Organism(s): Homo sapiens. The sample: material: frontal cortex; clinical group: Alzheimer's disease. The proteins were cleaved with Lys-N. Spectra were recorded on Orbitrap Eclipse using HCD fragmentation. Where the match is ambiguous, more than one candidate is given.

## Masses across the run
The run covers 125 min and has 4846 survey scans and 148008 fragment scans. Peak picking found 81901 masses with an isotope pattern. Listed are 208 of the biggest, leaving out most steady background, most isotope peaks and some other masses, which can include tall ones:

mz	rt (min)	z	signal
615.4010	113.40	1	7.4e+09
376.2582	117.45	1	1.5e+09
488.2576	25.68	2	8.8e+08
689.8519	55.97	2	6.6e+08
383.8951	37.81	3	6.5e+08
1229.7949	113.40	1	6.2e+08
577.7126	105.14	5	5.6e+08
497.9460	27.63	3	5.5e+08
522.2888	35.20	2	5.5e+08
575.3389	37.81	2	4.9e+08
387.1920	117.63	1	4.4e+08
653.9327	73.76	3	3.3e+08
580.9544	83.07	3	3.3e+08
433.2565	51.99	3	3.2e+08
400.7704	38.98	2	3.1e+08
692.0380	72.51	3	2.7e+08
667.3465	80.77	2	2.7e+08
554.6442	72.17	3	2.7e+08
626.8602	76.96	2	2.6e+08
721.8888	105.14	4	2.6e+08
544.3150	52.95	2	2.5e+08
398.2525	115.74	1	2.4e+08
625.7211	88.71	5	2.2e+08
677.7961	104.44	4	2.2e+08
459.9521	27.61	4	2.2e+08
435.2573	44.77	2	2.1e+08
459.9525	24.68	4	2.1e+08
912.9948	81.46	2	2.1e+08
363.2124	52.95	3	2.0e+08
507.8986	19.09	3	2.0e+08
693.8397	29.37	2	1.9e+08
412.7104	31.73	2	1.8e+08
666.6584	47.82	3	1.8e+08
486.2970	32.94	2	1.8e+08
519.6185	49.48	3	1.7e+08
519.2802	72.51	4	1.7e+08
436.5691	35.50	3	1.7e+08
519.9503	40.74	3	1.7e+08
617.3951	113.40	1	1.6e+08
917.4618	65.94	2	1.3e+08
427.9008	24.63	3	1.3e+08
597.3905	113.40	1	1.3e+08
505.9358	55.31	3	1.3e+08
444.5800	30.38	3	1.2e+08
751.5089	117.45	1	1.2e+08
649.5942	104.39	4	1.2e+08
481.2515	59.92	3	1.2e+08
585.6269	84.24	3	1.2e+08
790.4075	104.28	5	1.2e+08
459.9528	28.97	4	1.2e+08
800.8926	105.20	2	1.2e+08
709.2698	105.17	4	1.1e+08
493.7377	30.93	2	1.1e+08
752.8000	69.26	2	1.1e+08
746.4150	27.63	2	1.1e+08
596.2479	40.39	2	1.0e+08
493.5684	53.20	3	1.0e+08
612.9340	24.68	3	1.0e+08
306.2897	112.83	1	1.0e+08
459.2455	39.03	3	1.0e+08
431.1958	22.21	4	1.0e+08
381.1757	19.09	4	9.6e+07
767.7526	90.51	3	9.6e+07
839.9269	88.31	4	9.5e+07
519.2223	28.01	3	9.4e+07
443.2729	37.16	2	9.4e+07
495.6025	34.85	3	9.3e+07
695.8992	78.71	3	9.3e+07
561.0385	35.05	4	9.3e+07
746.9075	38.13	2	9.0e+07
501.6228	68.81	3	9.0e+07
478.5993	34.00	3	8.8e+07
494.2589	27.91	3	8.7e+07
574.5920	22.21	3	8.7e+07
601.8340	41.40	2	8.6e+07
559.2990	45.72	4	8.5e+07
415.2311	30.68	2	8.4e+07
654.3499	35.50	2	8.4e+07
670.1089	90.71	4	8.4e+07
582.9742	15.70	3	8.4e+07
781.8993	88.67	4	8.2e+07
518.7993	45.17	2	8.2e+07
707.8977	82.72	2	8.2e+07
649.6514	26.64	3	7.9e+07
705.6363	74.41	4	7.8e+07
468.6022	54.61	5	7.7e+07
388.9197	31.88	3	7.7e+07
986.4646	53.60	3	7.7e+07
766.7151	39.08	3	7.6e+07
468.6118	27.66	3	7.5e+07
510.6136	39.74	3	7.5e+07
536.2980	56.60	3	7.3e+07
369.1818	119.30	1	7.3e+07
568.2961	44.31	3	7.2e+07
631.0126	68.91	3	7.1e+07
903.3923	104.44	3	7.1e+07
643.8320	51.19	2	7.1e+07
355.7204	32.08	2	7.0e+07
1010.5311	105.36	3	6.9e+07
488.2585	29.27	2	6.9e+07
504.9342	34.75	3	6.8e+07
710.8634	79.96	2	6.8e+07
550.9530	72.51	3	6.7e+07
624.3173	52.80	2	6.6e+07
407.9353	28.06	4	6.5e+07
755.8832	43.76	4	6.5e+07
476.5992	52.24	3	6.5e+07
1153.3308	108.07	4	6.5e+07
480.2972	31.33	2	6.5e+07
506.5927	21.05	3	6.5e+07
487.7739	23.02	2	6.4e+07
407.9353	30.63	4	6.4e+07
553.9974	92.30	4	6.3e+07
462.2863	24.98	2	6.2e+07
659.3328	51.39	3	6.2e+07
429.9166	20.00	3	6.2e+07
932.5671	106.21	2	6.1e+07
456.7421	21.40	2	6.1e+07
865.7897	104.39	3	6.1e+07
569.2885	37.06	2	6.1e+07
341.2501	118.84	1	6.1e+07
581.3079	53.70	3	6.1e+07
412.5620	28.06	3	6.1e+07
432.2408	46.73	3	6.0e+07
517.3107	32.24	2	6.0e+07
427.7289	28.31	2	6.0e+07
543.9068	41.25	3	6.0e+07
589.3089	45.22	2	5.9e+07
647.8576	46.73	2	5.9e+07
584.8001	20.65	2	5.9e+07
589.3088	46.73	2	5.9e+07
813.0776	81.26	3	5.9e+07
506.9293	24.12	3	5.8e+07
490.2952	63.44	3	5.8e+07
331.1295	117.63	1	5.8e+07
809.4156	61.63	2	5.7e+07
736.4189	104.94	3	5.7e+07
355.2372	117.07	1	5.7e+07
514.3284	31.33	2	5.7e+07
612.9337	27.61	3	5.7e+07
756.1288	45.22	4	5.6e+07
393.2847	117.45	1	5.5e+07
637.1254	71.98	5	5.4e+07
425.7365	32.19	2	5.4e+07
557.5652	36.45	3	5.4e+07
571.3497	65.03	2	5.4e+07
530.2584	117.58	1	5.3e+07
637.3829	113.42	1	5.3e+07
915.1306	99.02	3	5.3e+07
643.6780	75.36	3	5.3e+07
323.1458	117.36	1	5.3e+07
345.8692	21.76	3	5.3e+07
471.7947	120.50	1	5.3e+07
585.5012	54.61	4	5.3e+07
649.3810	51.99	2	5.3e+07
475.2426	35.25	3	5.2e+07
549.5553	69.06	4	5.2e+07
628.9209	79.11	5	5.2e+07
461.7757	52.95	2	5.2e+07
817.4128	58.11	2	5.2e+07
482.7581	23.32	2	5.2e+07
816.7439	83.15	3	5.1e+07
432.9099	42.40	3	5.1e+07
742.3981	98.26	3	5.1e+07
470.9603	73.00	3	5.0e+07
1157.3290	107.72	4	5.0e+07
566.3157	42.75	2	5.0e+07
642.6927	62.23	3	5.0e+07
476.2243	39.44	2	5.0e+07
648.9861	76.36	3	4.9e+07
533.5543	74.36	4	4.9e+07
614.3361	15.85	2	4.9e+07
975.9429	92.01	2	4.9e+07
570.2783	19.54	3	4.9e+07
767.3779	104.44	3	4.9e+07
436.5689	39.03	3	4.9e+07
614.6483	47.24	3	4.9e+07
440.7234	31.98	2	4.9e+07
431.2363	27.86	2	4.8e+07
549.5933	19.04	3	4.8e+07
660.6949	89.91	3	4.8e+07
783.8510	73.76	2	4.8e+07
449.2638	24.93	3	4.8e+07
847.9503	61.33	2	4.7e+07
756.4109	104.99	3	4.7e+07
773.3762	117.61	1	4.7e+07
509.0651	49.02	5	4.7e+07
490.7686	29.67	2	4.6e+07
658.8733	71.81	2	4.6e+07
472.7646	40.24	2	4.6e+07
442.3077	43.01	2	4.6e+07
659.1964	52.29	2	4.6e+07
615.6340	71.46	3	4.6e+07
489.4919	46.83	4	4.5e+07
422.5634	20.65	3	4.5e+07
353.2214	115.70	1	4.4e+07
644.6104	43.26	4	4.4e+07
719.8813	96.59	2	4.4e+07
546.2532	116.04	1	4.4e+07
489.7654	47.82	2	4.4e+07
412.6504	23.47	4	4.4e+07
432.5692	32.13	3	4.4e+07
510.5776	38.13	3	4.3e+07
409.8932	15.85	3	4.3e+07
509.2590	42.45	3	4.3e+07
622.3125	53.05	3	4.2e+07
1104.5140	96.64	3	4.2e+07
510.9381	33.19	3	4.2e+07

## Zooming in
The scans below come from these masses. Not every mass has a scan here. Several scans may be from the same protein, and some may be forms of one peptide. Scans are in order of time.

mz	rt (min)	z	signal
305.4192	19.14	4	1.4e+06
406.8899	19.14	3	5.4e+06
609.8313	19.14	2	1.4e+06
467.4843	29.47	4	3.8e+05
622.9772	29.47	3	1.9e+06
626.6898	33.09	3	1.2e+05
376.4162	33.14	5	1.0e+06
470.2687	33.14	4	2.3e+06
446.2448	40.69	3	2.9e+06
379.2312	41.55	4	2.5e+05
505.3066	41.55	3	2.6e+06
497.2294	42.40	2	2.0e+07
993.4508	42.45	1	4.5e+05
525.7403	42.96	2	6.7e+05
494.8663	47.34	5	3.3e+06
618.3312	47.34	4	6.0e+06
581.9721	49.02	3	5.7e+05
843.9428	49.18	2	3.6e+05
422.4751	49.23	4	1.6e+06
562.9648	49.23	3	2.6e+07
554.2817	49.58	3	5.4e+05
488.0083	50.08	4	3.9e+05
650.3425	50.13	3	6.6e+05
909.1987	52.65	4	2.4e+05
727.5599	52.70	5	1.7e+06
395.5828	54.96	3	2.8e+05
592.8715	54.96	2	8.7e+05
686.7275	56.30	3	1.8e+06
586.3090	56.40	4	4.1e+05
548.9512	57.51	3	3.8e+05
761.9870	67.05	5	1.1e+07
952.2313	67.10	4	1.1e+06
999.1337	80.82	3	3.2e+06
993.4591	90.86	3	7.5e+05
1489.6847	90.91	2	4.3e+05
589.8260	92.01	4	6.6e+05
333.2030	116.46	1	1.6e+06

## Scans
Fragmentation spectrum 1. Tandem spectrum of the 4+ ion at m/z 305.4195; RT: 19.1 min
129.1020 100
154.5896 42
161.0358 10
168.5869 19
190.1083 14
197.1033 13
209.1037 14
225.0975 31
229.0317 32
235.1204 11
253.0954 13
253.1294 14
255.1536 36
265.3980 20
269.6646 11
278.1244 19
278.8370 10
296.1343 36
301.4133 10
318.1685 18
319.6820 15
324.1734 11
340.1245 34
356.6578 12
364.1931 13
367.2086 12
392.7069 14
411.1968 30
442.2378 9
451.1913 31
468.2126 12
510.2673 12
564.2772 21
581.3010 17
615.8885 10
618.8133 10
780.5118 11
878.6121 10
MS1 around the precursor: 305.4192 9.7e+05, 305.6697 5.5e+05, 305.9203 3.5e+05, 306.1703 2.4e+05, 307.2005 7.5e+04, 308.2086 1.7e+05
Candidate: KSHDLKVSAHP (confidence 0.99)
From: Tyrosine-protein phosphatase non-receptor type substrate 1 (SIRPA, P78324) (or a close relative)
Peak assignments: y2 at 253.1294; y4 at 411.1968; y5 at 510.2673; y6++ at 319.6820; y10+++ at 364.1931; b4 at 468.2126; b5 at 581.3010; b3-NH3++ at 168.5869; b4-NH3 at 451.1913; b5-NH3 at 564.2772; int. SAH-H2O at 278.1244; int. SAH at 296.1343; int. SHD at 340.1245

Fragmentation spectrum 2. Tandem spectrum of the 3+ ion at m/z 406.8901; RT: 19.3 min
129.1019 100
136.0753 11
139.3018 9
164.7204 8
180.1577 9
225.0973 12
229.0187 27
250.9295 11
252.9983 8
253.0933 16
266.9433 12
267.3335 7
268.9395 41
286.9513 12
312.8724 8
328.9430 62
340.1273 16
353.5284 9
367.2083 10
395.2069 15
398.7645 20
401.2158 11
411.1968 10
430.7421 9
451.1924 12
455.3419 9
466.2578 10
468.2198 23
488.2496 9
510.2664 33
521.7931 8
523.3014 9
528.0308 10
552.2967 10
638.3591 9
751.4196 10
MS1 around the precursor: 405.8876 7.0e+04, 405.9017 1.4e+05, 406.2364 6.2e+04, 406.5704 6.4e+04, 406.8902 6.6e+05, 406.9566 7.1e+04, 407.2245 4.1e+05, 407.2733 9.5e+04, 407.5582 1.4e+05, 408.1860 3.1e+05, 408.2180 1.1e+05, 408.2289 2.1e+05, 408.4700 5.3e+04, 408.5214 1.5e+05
Same neutral mass as scan 1, in a different charge state and at about the same time. Shared peaks include scan 1's b4, y4 and y5.
Candidate: KSHDLKVSAHP (confidence 0.99)
From: Tyrosine-protein phosphatase non-receptor type substrate 1 (SIRPA, P78324) (or a close relative)
Peak assignments: y4 at 411.1968; y5 at 510.2664; y6 at 638.3591; b4 at 468.2198; b10++ at 552.2967; b4-NH3 at 451.1924; precursor-NH3+++ at 401.2158

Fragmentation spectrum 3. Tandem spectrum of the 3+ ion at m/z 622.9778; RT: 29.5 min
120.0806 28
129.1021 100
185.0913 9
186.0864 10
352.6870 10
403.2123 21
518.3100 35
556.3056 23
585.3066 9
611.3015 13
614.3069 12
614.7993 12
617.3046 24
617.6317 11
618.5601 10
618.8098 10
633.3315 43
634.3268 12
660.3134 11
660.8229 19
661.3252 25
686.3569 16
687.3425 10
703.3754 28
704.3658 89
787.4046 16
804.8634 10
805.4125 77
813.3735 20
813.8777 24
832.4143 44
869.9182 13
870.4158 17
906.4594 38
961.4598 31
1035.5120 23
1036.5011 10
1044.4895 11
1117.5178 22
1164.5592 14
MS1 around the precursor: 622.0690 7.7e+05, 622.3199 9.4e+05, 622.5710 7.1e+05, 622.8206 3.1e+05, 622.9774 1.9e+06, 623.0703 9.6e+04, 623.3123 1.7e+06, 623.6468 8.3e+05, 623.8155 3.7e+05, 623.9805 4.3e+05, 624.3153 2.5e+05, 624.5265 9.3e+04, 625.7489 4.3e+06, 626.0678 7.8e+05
Candidate: KLGQEFEETTADNRKT (confidence 0.99)
From: Myelin P2 protein (PMP2, P02689)
Peak assignments: y4 at 518.3100; y5 at 633.3315; y6 at 704.3658; y6++ at 352.6870; y7 at 805.4125; y7++ at 403.2123; y8 at 906.4594; y9 at 1035.5120; y10 at 1164.5592; y14++ at 813.3735; y15++ at 869.9182; b5 at 556.3056; b6 at 703.3754; b7 at 832.4143; b8 at 961.4598; y6-NH3 at 687.3425; y7-H2O at 787.4046; y14-NH3++ at 804.8634; b6-NH3 at 686.3569; b9-H2O at 1044.4895; precursor-NH3+++ at 617.3046; int. GQ at 186.0864; Imm-F at 120.0806; y14++ 13C at 813.8777; y15++ 13C at 870.4158

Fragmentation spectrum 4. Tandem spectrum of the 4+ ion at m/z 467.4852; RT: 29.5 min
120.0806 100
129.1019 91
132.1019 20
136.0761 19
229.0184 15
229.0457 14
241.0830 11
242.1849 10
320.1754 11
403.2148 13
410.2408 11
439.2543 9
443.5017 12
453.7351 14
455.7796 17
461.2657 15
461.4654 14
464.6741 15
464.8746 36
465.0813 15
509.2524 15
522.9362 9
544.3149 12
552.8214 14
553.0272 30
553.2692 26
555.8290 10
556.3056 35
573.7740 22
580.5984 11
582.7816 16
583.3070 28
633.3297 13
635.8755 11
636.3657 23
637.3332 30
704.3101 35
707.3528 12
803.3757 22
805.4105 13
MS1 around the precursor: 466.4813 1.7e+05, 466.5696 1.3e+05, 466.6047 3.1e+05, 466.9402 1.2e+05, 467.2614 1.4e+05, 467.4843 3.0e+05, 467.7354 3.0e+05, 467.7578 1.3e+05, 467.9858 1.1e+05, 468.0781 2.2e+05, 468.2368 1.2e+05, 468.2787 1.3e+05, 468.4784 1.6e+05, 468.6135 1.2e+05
Same neutral mass as scan 3, at another charge and at about the same time. Recurring here: scan 3's b5, y5, y7 and y7++.
Candidate: KLGQEFEETTADNRKT (confidence 0.90)
From: Myelin P2 protein (PMP2, P02689)
Peak assignments: y5 at 633.3297; y7 at 805.4105; y7++ at 403.2148; y8++ at 453.7351; y10++ at 582.7816; b2 at 242.1849; b5 at 556.3056; y9-H2O++ at 509.2524; b4-NH3 at 410.2408; b10-NH3++ at 573.7740; Imm-F at 120.0806

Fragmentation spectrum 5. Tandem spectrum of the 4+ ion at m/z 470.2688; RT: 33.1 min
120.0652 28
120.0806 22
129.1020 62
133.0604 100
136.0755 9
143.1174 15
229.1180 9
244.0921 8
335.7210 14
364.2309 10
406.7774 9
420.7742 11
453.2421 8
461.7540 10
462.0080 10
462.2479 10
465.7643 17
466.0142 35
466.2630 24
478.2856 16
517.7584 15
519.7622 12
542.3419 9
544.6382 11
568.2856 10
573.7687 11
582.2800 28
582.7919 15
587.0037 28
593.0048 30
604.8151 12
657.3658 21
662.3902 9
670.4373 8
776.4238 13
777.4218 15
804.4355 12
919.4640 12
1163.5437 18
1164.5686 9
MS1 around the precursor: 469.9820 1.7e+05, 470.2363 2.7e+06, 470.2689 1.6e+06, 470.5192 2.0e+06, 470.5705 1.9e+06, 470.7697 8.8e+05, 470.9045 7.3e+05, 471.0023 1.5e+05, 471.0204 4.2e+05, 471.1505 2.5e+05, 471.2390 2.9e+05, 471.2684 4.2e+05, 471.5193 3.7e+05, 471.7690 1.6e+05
Candidate: KRVGTKGLDFSDRIGKT (confidence 0.90)
From: Dynactin subunit 2 (DCTN2, Q13561)
Peak assignments: y1 at 120.0652; y7 at 776.4238; y8++ at 462.2479; y9++ at 519.7622; y11++ at 604.8151; b5 at 542.3419; b6 at 670.4373; b6++ at 335.7210; b7++ at 364.2309; b8++ at 420.7742; b9++ at 478.2856; b16+++ at 587.0037; y8-H2O++ at 453.2421; precursor-H2O++++ at 465.7643; precursor-NH3++++ at 466.0142; Imm-F at 120.0806; precursor-NH3++++ 13C at 466.2630

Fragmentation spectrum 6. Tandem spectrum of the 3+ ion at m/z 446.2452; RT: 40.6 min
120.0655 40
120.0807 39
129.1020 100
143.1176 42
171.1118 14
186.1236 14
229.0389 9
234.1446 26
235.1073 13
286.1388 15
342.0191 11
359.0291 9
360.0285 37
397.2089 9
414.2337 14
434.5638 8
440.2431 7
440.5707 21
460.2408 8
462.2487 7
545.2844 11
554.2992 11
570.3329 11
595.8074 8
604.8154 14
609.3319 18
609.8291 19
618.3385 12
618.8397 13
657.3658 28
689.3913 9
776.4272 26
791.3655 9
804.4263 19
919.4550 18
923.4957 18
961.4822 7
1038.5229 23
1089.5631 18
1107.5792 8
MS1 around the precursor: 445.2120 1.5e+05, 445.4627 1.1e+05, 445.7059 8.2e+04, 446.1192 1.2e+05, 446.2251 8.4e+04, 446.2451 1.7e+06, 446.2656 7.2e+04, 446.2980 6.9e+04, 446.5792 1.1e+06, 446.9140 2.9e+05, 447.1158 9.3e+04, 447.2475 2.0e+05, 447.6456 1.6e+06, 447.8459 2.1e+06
Compared with scan 5, this peptide measures about 541.33 Da lighter. Recurring here: that scan's y1, y7, y8++ and y11++.
Candidate: KGLDFSDRIGKT (confidence 0.99)
From: Dynactin subunit 2 (DCTN2, Q13561)
Peak assignments: y1 at 120.0655; y6 at 689.3913; y7 at 776.4272; y8 at 923.4957; y8++ at 462.2487; y9 at 1038.5229; y11++ at 604.8154; b2 at 186.1236; b4 at 414.2337; b8 at 919.4550; b8++ at 460.2408; b10 at 1089.5631; b10++ at 545.2844; b11++ at 609.3319; y11-H2O++ at 595.8074; b4-NH3 at 397.2089; precursor-H2O+++ at 440.2431; precursor-NH3+++ at 440.5707; int. GL-CO at 143.1176; int. GL at 171.1118; int. FS at 235.1073; int. GLD at 286.1388; Imm-F at 120.0807; b11++ 13C at 609.8291

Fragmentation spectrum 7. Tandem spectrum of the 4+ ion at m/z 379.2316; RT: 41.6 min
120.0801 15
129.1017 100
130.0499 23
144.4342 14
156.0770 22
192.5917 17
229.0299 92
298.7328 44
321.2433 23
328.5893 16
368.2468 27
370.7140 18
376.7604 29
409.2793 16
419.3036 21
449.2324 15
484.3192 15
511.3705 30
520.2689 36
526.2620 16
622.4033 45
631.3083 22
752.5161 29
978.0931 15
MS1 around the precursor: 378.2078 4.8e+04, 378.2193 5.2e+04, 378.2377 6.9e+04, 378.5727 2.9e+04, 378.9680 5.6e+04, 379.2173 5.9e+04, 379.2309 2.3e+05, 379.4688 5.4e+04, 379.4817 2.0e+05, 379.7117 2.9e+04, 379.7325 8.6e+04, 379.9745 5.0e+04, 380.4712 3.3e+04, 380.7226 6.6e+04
Candidate: KRLLLQLEATKNS (confidence 0.90)
From: Dynactin subunit 2 (DCTN2, Q13561)
Peak assignments: y4 at 449.2324; y5 at 520.2689; b4 at 511.3705; b6 at 752.5161; b6++ at 376.7604; y6-H2O at 631.3083; b6-NH3++ at 368.2468

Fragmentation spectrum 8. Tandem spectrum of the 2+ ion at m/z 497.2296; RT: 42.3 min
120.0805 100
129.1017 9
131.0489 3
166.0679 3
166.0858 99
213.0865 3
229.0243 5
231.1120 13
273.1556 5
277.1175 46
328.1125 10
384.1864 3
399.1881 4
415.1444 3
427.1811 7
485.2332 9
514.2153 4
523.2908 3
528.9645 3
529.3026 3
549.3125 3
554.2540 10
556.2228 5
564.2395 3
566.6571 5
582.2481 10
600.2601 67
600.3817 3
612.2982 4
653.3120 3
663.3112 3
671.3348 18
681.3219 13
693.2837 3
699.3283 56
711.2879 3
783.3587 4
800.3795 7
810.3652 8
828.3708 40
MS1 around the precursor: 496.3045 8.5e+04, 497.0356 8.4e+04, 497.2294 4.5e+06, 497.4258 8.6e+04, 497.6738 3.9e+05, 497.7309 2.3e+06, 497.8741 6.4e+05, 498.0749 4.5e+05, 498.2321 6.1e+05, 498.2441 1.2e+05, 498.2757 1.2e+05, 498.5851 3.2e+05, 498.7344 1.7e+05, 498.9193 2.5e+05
Candidate: KGSPDDVEF (confidence 0.99)
From: Tyrosine-protein phosphatase non-receptor type substrate 1 (SIRPA, P78324) (or a close relative)
Peak assignments: y1 at 166.0858; b3 at 273.1556; b5 at 485.2332; b6 at 600.2601; b7 at 699.3283; b8 at 828.3708; y2-H2O at 277.1175; b6-H2O at 582.2481; b7-H2O at 681.3219; b8-H2O at 810.3652; a7 at 671.3348; a8 at 800.3795; int. PD at 213.0865; int. PDD at 328.1125; int. SPDD at 415.1444; int. PDDV at 427.1811; int. PDDVE at 556.2228; Imm-F at 120.0805

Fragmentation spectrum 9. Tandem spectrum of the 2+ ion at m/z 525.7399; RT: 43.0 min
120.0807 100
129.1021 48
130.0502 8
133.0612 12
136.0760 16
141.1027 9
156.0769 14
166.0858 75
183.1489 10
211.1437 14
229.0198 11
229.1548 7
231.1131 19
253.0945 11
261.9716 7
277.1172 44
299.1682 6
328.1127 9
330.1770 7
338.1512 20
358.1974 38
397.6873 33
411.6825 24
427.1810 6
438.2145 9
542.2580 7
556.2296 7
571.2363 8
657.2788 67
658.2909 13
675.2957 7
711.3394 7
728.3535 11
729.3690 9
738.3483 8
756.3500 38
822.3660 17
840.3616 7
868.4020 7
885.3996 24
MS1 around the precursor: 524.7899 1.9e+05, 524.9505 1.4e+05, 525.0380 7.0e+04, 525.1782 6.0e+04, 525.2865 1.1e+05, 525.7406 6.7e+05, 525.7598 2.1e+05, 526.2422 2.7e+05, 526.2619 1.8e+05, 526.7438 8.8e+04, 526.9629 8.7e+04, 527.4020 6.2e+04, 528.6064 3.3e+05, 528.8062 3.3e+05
Candidate: KGSPD[Carbamidomethyl]DVEF (confidence 0.20); K[Carbamidomethyl]GSPDDVEF (confidence 0.20); [Carbamidomethyl]-KGSPDDVEF (confidence 0.15)
The doubt is over which residue is modified.
From: Tyrosine-protein phosphatase non-receptor type substrate 1 (SIRPA, P78324) (or a close relative), if the peptide is right
Peak assignments for the leading candidate: y1 at 166.0858; b5 at 542.2580; b6 at 657.2788; b7 at 756.3500; b8 at 885.3996; y2-H2O at 277.1172; b7-H2O at 738.3483; a7 at 728.3535; Imm-F at 120.0807

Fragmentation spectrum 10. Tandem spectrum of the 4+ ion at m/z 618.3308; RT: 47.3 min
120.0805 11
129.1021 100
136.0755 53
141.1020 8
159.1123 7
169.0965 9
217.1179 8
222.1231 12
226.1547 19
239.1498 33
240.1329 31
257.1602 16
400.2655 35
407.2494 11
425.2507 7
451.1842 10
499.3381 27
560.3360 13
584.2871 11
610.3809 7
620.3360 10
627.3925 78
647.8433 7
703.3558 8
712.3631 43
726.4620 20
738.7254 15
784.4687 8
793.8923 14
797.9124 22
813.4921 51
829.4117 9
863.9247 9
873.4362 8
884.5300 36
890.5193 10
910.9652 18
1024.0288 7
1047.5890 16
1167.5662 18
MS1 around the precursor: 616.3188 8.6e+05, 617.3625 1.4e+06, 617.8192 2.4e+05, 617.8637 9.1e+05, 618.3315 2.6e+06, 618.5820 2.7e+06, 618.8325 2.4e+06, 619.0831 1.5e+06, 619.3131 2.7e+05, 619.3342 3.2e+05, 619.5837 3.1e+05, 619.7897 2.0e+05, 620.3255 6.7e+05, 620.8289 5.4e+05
Candidate: KQPAPKPEPSFSEYASVQVPRK (confidence 0.99)
From: Tyrosine-protein phosphatase non-receptor type substrate 1 (SIRPA, P78324)
Peak assignments: y3 at 400.2655; y4 at 499.3381; y5 at 627.3925; y6 at 726.4620; y7 at 813.4921; y7++ at 407.2494; y8 at 884.5300; y9 at 1047.5890; y14++ at 797.9124; y16++ at 910.9652; y20+++ at 738.7254; b2 at 257.1602; b4 at 425.2507; b12++ at 647.8433; b13++ at 712.3631; b14++ at 793.8923; b15++ at 829.4117; y1-H2O at 129.1021; b2-H2O at 239.1498; b2-NH3 at 240.1329; b2-H2O++ at 120.0805; b3-NH3++ at 169.0965; b13-H2O++ at 703.3558; b16-H2O++ at 863.9247; int. PK at 226.1547; int. SFSE at 451.1842; int. PAPKPE at 620.3360; Imm-Y at 136.0755

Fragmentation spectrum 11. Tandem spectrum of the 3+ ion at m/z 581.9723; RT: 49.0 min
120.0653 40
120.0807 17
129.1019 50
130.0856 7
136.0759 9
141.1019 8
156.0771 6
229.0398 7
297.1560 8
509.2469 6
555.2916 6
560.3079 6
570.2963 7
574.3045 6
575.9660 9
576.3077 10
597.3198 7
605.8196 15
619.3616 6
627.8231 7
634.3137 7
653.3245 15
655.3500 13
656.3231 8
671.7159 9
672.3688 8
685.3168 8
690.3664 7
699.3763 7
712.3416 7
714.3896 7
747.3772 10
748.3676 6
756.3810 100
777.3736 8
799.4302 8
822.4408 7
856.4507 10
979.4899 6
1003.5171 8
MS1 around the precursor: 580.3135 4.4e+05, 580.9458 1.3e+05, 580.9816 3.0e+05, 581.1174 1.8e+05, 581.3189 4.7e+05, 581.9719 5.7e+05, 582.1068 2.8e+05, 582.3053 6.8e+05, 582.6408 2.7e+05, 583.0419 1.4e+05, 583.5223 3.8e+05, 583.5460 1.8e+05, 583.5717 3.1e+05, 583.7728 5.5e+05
Candidate: KEGH[Carbamidomethyl]FPRVTTVSDLT (confidence 0.45); KE[Carbamidomethyl]GHFPRVTTVSDLT (confidence 0.25)
The doubt is over which residue is modified.
From: Tyrosine-protein phosphatase non-receptor type substrate 1 (SIRPA, P78324) (or a close relative), if the peptide is right
Peak assignments for the leading candidate: y1 at 120.0653; b4 at 509.2469; b5 at 656.3231; b9++ at 555.2916; b10++ at 605.8196; b11++ at 655.3500; b13++ at 756.3810; b3-H2O at 297.1560; b12-NH3++ at 690.3664; b13-H2O++ at 747.3772; precursor-H2O+++ at 575.9660; Imm-F at 120.0807

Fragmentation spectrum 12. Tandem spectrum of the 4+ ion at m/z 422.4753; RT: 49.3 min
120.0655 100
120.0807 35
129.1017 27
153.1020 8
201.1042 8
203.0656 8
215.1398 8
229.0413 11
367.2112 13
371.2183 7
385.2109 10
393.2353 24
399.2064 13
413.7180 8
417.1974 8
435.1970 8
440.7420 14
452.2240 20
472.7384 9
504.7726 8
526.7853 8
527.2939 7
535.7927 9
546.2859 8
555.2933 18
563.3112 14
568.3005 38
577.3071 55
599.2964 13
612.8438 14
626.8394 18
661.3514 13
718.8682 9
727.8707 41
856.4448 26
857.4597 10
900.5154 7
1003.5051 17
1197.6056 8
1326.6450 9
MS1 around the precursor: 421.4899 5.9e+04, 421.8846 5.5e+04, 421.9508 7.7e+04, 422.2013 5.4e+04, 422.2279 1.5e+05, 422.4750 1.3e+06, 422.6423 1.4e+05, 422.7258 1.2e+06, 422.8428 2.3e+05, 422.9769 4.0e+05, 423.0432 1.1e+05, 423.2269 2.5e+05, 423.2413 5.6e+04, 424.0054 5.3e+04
Candidate: KEGHFPRVTTVSDLT (confidence 0.99)
From: Tyrosine-protein phosphatase non-receptor type substrate 1 (SIRPA, P78324) (or a close relative)
Peak assignments: y1 at 120.0655; b4 at 452.2240; b5 at 599.2964; b9++ at 526.7853; b10++ at 577.3071; b10+++ at 385.2109; b11++ at 626.8394; b13++ at 727.8707; y2-H2O at 215.1398; y4-H2O at 417.1974; y10-H2O++ at 535.7927; b4-NH3 at 435.1970; b10-H2O++ at 568.3005; b12-H2O++ at 661.3514; b13-H2O++ at 718.8682; int. SD at 203.0656; Imm-F at 120.0807

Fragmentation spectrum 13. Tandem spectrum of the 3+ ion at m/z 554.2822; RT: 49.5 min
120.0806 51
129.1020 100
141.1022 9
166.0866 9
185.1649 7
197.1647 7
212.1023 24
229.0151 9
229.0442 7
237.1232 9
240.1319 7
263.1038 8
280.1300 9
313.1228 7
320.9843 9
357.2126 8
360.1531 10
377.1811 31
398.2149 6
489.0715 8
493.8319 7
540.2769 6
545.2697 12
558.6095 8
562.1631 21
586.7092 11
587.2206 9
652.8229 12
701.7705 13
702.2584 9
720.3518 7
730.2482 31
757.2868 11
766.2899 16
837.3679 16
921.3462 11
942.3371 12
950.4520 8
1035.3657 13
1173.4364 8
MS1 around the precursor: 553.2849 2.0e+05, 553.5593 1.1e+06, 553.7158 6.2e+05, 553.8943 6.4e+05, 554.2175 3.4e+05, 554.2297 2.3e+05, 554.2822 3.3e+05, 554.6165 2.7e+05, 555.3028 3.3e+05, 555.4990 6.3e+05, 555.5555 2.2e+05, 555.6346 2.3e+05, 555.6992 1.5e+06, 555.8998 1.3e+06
Candidate: KIDPEKLSVNSHFM[Oxidation] (confidence 0.90)
From: Acyl carrier protein, mitochondrial (NDUFAB1, O14561)
Peak assignments: y2 at 313.1228; y7 at 837.3679; y8 at 950.4520; y11++ at 652.8229; b3 at 357.2126; Imm-F at 120.0806

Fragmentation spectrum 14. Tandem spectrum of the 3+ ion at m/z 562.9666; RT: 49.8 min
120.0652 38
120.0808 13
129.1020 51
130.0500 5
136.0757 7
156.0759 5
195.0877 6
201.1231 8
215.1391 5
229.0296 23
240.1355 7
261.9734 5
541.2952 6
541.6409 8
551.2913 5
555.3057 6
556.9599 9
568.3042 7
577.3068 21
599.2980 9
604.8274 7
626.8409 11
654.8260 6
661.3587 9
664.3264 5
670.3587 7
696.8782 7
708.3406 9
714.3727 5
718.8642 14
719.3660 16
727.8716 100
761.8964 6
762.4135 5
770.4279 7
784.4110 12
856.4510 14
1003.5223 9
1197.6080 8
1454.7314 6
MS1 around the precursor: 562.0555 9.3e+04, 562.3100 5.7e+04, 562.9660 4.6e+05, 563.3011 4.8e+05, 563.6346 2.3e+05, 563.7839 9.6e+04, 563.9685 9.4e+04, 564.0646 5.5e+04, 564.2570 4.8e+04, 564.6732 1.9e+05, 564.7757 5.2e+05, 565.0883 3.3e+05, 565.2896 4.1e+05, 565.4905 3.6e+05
Same neutral mass as scan 12, at another charge. Recurring here: that scan's b5, b10++, b11++, b13++ and y1.
Candidate: KEGHFPRVTTVSDLT (confidence 0.90)
From: Tyrosine-protein phosphatase non-receptor type substrate 1 (SIRPA, P78324) (or a close relative)
Peak assignments: y1 at 120.0652; b5 at 599.2980; b10++ at 577.3068; b11++ at 626.8409; b12++ at 670.3587; b13 at 1454.7314; b13++ at 727.8716; b14++ at 784.4110; y2-H2O at 215.1391; b2-H2O at 240.1355; b10-H2O++ at 568.3042; b12-H2O++ at 661.3587; b13-H2O++ at 718.8642; precursor-H2O+++ at 556.9599; int. GH at 195.0877; int. VT at 201.1231; Imm-F at 120.0808; b13-H2O++ 13C at 719.3660

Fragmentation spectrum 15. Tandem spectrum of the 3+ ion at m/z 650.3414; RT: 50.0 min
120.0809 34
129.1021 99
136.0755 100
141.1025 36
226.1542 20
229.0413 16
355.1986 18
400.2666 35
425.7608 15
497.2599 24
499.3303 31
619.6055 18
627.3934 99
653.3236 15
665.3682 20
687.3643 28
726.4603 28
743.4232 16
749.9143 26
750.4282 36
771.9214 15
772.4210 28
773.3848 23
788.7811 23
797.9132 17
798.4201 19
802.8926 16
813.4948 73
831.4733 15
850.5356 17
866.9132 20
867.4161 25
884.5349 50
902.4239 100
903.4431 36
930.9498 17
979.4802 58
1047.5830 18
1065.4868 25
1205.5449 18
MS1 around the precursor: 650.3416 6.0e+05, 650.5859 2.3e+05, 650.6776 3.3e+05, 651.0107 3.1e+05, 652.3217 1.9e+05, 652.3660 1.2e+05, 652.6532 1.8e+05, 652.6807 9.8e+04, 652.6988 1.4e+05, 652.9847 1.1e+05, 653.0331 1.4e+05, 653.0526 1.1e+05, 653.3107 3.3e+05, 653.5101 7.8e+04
Against scan 10, this peptide measures about 521.29 Da lighter. The peaks in common include that scan's y3, y4, y5, y6, y7, y8, y9 and y14++.
Candidate: KPEPSFSEYASVQVPRK (confidence 0.99)
From: Tyrosine-protein phosphatase non-receptor type substrate 1 (SIRPA, P78324)
Peak assignments: y3 at 400.2666; y4 at 499.3303; y5 at 627.3934; y6 at 726.4603; y7 at 813.4948; y8 at 884.5349; y9 at 1047.5830; y14++ at 797.9132; b2 at 226.1542; b3 at 355.1986; b7 at 773.3848; b8 at 902.4239; b9 at 1065.4868; y1-H2O at 129.1021; b11-H2O at 1205.5449; Imm-F at 120.0809; Imm-Y at 136.0755; y14++ 13C at 798.4201

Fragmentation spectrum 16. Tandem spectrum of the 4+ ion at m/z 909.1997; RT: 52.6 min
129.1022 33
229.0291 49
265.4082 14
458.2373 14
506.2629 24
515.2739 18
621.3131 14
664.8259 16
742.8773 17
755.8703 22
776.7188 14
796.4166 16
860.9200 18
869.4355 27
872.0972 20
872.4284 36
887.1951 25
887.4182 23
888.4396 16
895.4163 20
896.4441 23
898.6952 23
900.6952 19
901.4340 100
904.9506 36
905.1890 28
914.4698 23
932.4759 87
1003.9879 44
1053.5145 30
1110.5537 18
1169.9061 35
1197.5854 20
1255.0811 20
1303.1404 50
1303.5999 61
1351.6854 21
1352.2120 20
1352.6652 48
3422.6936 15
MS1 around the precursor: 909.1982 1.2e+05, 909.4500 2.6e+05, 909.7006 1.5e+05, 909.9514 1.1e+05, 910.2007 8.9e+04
Candidate: KGGSGGKTTGTPPDSSLVTYELHSRPEQDKFSQAA (confidence 0.60)
From: Dynactin subunit 2 (DCTN2, Q13561), if the peptide is right
Peak assignments: y17++ at 1003.9879; y18++ at 1053.5145; y23++ at 1303.1404; y24+++ at 901.4340; b11 at 932.4759; b12++ at 515.2739; b14++ at 621.3131; b15++ at 664.8259; b11-H2O at 914.4698; b11-NH3++ at 458.2373; b12-H2O++ at 506.2629; b17-H2O++ at 755.8703; precursor-NH3++++ at 904.9506

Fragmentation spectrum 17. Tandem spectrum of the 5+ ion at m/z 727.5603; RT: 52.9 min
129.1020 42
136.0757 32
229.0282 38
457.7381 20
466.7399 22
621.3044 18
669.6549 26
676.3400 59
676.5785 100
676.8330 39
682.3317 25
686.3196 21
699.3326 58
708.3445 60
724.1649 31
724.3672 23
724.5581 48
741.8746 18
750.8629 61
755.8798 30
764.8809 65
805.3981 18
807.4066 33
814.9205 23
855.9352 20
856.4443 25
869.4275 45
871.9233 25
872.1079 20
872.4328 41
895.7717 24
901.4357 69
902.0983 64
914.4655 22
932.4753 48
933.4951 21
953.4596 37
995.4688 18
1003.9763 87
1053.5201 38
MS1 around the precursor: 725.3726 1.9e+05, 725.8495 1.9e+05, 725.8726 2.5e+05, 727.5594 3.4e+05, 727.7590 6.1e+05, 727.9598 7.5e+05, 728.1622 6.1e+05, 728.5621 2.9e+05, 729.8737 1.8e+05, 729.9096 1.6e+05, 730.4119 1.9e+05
Candidate: KGGSGGKTTGTPPDSSLVTYELHSRPEQDKFSQAA (confidence 0.90)
From: Dynactin subunit 2 (DCTN2, Q13561)
Peak assignments: y12++ at 682.3317; y13++ at 750.8629; y14++ at 807.4066; y15++ at 871.9233; y16++ at 953.4596; y17++ at 1003.9763; y17+++ at 669.6549; y18++ at 1053.5201; y24+++ at 901.4357; b11 at 932.4753; b11++ at 466.7399; b14++ at 621.3044; b16++ at 708.3445; b17++ at 764.8809; y17-NH3++ at 995.4688; b11-H2O at 914.4655; b11-H2O++ at 457.7381; b16-H2O++ at 699.3326; b17-H2O++ at 755.8798; b18-H2O++ at 805.3981; b19-H2O++ at 855.9352; precursor-NH3^5 at 724.1649; Imm-Y at 136.0757; precursor-NH3^5 13C at 724.3672; b19-H2O++ 13C at 856.4443; y15++ 13C at 872.4328

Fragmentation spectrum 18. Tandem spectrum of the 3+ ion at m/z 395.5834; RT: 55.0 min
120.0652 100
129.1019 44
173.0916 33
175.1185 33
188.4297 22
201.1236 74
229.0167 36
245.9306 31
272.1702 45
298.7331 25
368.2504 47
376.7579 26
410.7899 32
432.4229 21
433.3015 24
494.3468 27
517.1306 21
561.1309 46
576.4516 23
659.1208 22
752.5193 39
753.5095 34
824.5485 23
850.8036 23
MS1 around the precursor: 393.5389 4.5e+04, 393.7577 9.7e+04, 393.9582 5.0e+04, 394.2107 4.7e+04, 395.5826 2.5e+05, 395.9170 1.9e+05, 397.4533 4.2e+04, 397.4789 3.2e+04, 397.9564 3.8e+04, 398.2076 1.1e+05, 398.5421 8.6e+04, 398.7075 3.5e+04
Relative to scan 7, the neutral mass is about 329.17 Da lighter. Recurring here: scan 7's b6 and b6++. Moved by the same mass: that scan's y4 to 120.0652 (y1 here).
Candidate: KRLLLQLEAT (confidence 0.90)
From: Dynactin subunit 2 (DCTN2, Q13561)
Peak assignments: y1 at 120.0652; b6 at 752.5193; b6++ at 376.7579; b7++ at 433.3015; y2-H2O at 173.0916; b4-NH3 at 494.3468; b6-NH3++ at 368.2504

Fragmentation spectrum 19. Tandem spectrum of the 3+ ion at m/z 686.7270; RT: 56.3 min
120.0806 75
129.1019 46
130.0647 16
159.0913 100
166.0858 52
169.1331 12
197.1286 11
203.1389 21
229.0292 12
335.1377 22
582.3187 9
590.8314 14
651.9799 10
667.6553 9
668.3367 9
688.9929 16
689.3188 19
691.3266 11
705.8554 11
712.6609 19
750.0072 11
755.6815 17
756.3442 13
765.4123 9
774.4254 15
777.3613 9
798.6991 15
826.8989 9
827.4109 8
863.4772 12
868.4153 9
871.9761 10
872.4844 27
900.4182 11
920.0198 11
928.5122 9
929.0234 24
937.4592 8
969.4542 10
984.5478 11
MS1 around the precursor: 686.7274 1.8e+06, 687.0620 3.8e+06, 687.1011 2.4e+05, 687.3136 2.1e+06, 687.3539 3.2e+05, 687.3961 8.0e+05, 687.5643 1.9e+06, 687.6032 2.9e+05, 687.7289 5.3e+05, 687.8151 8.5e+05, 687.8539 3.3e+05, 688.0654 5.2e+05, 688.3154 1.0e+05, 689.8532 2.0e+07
Candidate: KTTVKESATEEKLTPVLLA (confidence 0.60)
From: Dynactin subunit 2 (DCTN2, Q13561), if the peptide is right
Peak assignments: y2 at 203.1389; b7 at 774.4254; b16++ at 871.9761; b17++ at 928.5122; b14-NH3++ at 765.4123; b16-NH3++ at 863.4772; b17-NH3++ at 920.0198

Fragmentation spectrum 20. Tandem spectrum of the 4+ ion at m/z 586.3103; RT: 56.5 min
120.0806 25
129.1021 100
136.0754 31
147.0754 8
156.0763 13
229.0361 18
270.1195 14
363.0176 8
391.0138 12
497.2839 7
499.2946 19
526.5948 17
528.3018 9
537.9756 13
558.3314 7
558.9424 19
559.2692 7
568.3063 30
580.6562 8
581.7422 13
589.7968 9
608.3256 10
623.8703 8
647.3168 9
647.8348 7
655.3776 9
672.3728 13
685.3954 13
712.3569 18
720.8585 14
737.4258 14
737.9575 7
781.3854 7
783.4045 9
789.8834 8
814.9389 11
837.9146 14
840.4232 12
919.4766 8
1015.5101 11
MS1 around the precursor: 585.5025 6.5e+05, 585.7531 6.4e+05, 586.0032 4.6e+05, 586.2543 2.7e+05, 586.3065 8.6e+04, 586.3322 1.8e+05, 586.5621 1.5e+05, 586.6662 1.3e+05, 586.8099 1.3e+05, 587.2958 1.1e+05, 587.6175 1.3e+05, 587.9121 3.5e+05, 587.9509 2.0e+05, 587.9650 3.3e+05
Relative to scan 10, the neutral mass is about 128.08 Da lighter. Shared peaks include scan 10's b12++ and b13++. Moved by the same mass: scan 10's y7 to 685.3954 (y6 here).
Candidate: KQPAPKPEPSFSEYASVQVPR (confidence 0.60)
From: Tyrosine-protein phosphatase non-receptor type substrate 1 (SIRPA, P78324), if the peptide is right
Peak assignments: y4 at 499.2946; y6 at 685.3954; b12++ at 647.8348; b13++ at 712.3569; y14-NH3++ at 789.8834; y15-H2O++ at 837.9146; b2-H2O++ at 120.0806; Imm-Y at 136.0754

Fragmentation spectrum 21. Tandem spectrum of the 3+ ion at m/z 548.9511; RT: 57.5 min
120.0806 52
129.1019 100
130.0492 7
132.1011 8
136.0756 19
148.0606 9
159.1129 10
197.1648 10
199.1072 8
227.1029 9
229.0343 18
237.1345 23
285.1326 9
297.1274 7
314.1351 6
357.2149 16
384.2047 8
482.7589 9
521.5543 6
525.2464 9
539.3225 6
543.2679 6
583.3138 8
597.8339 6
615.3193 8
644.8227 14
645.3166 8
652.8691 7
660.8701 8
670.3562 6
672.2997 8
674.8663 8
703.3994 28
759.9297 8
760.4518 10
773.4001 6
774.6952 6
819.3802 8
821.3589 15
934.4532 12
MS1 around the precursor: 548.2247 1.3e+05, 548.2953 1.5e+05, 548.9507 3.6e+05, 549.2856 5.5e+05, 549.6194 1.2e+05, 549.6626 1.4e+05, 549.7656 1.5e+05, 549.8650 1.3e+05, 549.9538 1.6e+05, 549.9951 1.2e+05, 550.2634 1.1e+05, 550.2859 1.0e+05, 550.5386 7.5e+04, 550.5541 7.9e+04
Against scan 13, the neutral mass is about 15.99 Da lighter. Recurring here: that scan's b3. Moved by the same mass, divided by the ion's charge: that scan's y2 to 297.1274, y7 to 821.3589, y8 to 934.4532, y11++ to 644.8227.
Candidate: KIDPEKLSVNSHFM (confidence 0.90)
From: Acyl carrier protein, mitochondrial (NDUFAB1, O14561)
Peak assignments: y2 at 297.1274; y7 at 821.3589; y8 at 934.4532; y11++ at 644.8227; b3 at 357.2149; b5 at 583.3138; b12++ at 674.8663; Imm-F at 120.0806

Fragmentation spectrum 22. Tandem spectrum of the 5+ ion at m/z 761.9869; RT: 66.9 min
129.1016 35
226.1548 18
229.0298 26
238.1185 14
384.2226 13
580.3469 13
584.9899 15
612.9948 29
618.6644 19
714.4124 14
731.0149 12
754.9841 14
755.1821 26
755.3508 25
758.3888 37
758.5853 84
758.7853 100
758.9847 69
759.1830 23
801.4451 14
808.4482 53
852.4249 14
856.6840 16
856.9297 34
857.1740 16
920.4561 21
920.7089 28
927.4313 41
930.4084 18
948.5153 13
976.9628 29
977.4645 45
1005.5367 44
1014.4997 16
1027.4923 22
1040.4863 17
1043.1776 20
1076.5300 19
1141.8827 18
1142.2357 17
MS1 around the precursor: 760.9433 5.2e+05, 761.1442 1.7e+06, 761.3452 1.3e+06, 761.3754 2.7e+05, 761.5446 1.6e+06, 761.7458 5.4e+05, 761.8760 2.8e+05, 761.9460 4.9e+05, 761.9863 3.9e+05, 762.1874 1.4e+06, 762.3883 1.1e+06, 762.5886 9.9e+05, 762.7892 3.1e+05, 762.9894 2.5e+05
Candidate: KPSAPVVSGPAARATPQHTVSFTC[Carbamidomethyl]ESHGFSPRDITL (confidence 0.90)
From: Tyrosine-protein phosphatase non-receptor type substrate 1 (SIRPA, P78324) (or a close relative)
Peak assignments: y6 at 714.4124; y7 at 801.4451; y8 at 948.5153; y9 at 1005.5367; y16++ at 927.4313; y17++ at 976.9628; y18++ at 1027.4923; y19+++ at 731.0149; y29+++ at 1043.1776; b2 at 226.1548; b4 at 384.2226; b6 at 580.3469; b17++ at 808.4482; b18+++ at 584.9899; b19+++ at 618.6644; precursor-H2O^5 at 758.3888; precursor-NH3^5 at 758.5853; precursor-NH3^5 13C at 758.7853; precursor-NH3^5 13C2 at 758.9847; precursor-NH3^5 13C3 at 759.1830; y17++ 13C at 977.4645

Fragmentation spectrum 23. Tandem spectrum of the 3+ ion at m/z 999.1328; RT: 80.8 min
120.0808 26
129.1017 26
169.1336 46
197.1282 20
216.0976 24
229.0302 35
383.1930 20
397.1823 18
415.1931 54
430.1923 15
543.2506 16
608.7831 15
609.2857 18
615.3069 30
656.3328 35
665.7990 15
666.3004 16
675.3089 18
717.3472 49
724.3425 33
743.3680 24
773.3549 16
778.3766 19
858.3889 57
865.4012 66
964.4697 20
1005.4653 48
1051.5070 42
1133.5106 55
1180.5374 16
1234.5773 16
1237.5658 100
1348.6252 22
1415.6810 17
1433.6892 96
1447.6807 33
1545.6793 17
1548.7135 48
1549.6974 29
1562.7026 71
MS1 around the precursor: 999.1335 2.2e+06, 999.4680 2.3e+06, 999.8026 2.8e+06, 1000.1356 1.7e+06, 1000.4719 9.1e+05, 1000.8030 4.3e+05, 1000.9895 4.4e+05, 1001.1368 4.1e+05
Candidate: KNGNELSDFQTNVDPVGESVSYSIHSTA (confidence 0.99)
From: Tyrosine-protein phosphatase non-receptor type substrate 1 (SIRPA, P78324)
Peak assignments: y4 at 415.1931; y6 at 615.3069; y7 at 778.3766; y8 at 865.4012; y9 at 964.4697; y10 at 1051.5070; y11 at 1180.5374; y12 at 1237.5658; y14 at 1433.6892; y14++ at 717.3472; y15 at 1548.7135; b5 at 543.2506; b6 at 656.3328; b7 at 743.3680; b8 at 858.3889; b9 at 1005.4653; b10 at 1133.5106; b11 at 1234.5773; b12 at 1348.6252; b13 at 1447.6807; b13++ at 724.3425; b14 at 1562.7026; y14-H2O at 1415.6810; b4-NH3 at 397.1823; b11-H2O++ at 608.7831; b12-H2O++ at 665.7990; b12-NH3++ at 666.3004; b14-NH3 at 1545.6793; int. PV-CO at 169.1336; int. PV at 197.1282; int. TN at 216.0976; int. PVGE at 383.1930; int. TNVD at 430.1923; Imm-F at 120.0808; b11-H2O++ 13C at 609.2857

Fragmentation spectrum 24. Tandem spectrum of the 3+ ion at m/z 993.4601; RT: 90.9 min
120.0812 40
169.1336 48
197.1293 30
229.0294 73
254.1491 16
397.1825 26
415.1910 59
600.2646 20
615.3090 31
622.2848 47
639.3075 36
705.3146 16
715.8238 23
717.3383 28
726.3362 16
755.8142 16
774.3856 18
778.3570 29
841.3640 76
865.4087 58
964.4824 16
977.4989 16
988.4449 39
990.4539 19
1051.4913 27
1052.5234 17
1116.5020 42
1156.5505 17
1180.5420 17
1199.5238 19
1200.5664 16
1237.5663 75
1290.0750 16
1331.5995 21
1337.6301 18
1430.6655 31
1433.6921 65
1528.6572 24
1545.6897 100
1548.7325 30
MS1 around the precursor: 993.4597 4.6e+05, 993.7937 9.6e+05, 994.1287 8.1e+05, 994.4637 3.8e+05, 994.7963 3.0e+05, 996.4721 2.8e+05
Candidate: KN[Ammonia-loss]GNELSDFQTNVDPVGESVSYSIHSTA (confidence 0.35); KNGN[Ammonia-loss]ELSDFQTNVDPVGESVSYSIHSTA (confidence 0.35)
The doubt is over which residue is modified.
From: Tyrosine-protein phosphatase non-receptor type substrate 1 (SIRPA, P78324), if the peptide is right
Peak assignments for the leading candidate: y4 at 415.1910; y6 at 615.3090; y8 at 865.4087; y9 at 964.4824; y10 at 1051.4913; y11 at 1180.5420; y12 at 1237.5663; y14 at 1433.6921; y14++ at 717.3383; y15 at 1548.7325; b4 at 397.1825; b6 at 639.3075; b7 at 726.3362; b8 at 841.3640; b9 at 988.4449; b10 at 1116.5020; b12 at 1331.5995; b13 at 1430.6655; b13++ at 715.8238; b14 at 1545.6897; b6-NH3 at 622.2848; b11-H2O at 1199.5238; b11-H2O++ at 600.2646; b14-NH3 at 1528.6572; int. PV-CO at 169.1336; int. PV at 197.1293; int. PVG at 254.1491; Imm-F at 120.0812

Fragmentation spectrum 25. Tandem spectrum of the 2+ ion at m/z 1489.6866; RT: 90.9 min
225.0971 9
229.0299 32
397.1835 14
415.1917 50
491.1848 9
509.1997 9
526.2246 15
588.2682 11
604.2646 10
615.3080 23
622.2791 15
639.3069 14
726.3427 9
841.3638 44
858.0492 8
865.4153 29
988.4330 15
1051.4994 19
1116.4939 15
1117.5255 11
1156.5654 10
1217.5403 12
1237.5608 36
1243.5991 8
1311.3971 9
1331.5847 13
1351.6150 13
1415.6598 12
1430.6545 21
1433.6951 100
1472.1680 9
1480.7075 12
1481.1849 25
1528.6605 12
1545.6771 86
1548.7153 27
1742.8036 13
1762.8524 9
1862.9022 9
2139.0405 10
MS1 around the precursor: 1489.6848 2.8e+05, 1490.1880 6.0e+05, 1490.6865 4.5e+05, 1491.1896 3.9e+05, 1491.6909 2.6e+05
Candidate: KN[Ammonia-loss]GNELSDFQTNVDPVGESVSYSIHSTA (confidence 0.35); KNGN[Ammonia-loss]ELSDFQTNVDPVGESVSYSIHSTA (confidence 0.35)
The doubt is over which residue is modified.
From: Tyrosine-protein phosphatase non-receptor type substrate 1 (SIRPA, P78324), if the peptide is right
Peak assignments for the leading candidate: y4 at 415.1917; y6 at 615.3080; y8 at 865.4153; y10 at 1051.4994; y12 at 1237.5608; y14 at 1433.6951; y15 at 1548.7153; b4 at 397.1835; b5 at 526.2246; b6 at 639.3069; b7 at 726.3427; b8 at 841.3638; b9 at 988.4330; b10 at 1116.4939; b11 at 1217.5403; b12 at 1331.5847; b13 at 1430.6545; b14 at 1545.6771; y14-H2O at 1415.6598; b5-NH3 at 509.1997; b6-NH3 at 622.2791; b14-NH3 at 1528.6605; precursor-NH3++ at 1481.1849; int. HS at 225.0971

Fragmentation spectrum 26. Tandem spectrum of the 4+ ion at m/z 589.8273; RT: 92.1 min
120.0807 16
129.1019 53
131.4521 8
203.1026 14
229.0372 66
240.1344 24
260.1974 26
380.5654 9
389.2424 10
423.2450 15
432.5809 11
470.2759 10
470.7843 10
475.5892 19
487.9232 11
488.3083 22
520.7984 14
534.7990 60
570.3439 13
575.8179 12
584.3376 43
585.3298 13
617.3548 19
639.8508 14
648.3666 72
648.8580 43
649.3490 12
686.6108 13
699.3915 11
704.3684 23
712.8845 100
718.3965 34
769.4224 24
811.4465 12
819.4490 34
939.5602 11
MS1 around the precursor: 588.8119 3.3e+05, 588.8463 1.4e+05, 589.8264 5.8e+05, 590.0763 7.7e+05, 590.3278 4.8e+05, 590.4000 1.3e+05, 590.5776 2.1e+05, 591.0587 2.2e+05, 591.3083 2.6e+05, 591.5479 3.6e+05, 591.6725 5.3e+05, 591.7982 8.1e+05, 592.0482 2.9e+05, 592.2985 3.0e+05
Candidate: KYQRLLHEVQELTTEVEKI (confidence 0.99)
From: Dynactin subunit 2 (DCTN2, Q13561)
Peak assignments: y2 at 260.1974; y3 at 389.2424; y4 at 488.3083; y5 at 617.3548; y6 at 718.3965; y7 at 819.4490; b7 at 939.5602; b7++ at 470.2759; b8++ at 534.7990; b9++ at 584.3376; b10++ at 648.3666; b10+++ at 432.5809; b11++ at 712.8845; b11+++ at 475.5892; b12++ at 769.4224; b9-NH3++ at 575.8179; b10-NH3++ at 639.8508; b11-NH3++ at 704.3684; b13-NH3++ at 811.4465; precursor-H2O++++ at 585.3298; int. TT at 203.1026

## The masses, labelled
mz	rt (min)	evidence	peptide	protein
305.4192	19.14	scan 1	KSHDLKVSAHP	SIRPA (or a close relative)
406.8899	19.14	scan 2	KSHDLKVSAHP	SIRPA (or a close relative)
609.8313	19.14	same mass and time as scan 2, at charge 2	KSHDLKVSAHP	SIRPA (or a close relative)
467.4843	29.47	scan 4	KLGQEFEETTADNRKT	PMP2
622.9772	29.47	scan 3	KLGQEFEETTADNRKT	PMP2
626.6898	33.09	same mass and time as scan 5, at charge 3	KRVGTKGLDFSDRIGKT	DCTN2
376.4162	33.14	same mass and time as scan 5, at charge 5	KRVGTKGLDFSDRIGKT	DCTN2
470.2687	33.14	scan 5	KRVGTKGLDFSDRIGKT	DCTN2
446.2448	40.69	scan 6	KGLDFSDRIGKT	DCTN2
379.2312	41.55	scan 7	KRLLLQLEATKNS	DCTN2
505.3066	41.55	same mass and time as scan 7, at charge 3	KRLLLQLEATKNS	DCTN2
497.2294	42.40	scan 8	KGSPDDVEF	SIRPA (or a close relative)
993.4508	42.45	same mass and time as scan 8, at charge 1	KGSPDDVEF	SIRPA (or a close relative)
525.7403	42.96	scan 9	KGSPD[Carbamidomethyl]DVEF (only a guess)	SIRPA (or a close relative), if the peptide is right
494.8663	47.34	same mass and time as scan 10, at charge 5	KQPAPKPEPSFSEYASVQVPRK	SIRPA
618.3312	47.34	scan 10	KQPAPKPEPSFSEYASVQVPRK	SIRPA
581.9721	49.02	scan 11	KEGH[Carbamidomethyl]FPRVTTVSDLT (only a guess)	SIRPA (or a close relative), if the peptide is right
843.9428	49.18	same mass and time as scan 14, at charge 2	KEGHFPRVTTVSDLT	SIRPA (or a close relative)
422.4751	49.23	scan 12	KEGHFPRVTTVSDLT	SIRPA (or a close relative)
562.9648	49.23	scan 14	KEGHFPRVTTVSDLT	SIRPA (or a close relative)
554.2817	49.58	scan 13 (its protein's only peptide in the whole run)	KIDPEKLSVNSHFM[Oxidation]	NDUFAB1 (rests on one peptide)
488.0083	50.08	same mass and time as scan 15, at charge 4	KPEPSFSEYASVQVPRK	SIRPA
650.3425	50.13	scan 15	KPEPSFSEYASVQVPRK	SIRPA
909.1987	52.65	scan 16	KGGSGGKTTGTPPDSSLVTYELHSRPEQDKFSQAA (uncertain)	DCTN2, if the peptide is right
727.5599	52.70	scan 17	KGGSGGKTTGTPPDSSLVTYELHSRPEQDKFSQAA	DCTN2
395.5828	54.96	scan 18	KRLLLQLEAT	DCTN2
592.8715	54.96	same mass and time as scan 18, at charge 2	KRLLLQLEAT	DCTN2
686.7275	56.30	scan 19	KTTVKESATEEKLTPVLLA (uncertain)	DCTN2, if the peptide is right
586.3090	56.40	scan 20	KQPAPKPEPSFSEYASVQVPR (uncertain)	SIRPA, if the peptide is right
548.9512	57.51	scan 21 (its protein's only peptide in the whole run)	KIDPEKLSVNSHFM	NDUFAB1 (rests on one peptide)
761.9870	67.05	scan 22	KPSAPVVSGPAARATPQHTVSFTC[Carbamidomethyl]ESHGFSPRDITL	SIRPA (or a close relative)
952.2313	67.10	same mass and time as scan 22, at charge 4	KPSAPVVSGPAARATPQHTVSFTC[Carbamidomethyl]ESHGFSPRDITL	SIRPA (or a close relative)
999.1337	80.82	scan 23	KNGNELSDFQTNVDPVGESVSYSIHSTA	SIRPA
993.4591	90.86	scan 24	KN[Ammonia-loss]GNELSDFQTNVDPVGESVSYSIHSTA (only a guess)	SIRPA, if the peptide is right
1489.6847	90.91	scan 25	KN[Ammonia-loss]GNELSDFQTNVDPVGESVSYSIHSTA (only a guess)	SIRPA, if the peptide is right
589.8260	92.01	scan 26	KYQRLLHEVQELTTEVEKI	DCTN2
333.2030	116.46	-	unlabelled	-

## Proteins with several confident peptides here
- Scans 1, 2, 8, 10, 12, 14, 15, 22 and 23: 7 peptides of Tyrosine-protein phosphatase non-receptor type substrate 1 (SIRPA, P78324). These scans cover residues 83-97, 126-134, 147-182, 186-213, 343-353 and 483-504 of its 504 residues. 4 of the peptides could also come from a close relative. Scans 9, 11, 20, 24 and 25 may belong here too.
- Scans 5, 6, 7, 17, 18 and 26: 6 peptides of Dynactin subunit 2 (DCTN2, Q13561). These scans cover residues 60-76, 102-120 and 175-222 of its 401 residues. Scans 16 and 19 may belong here too.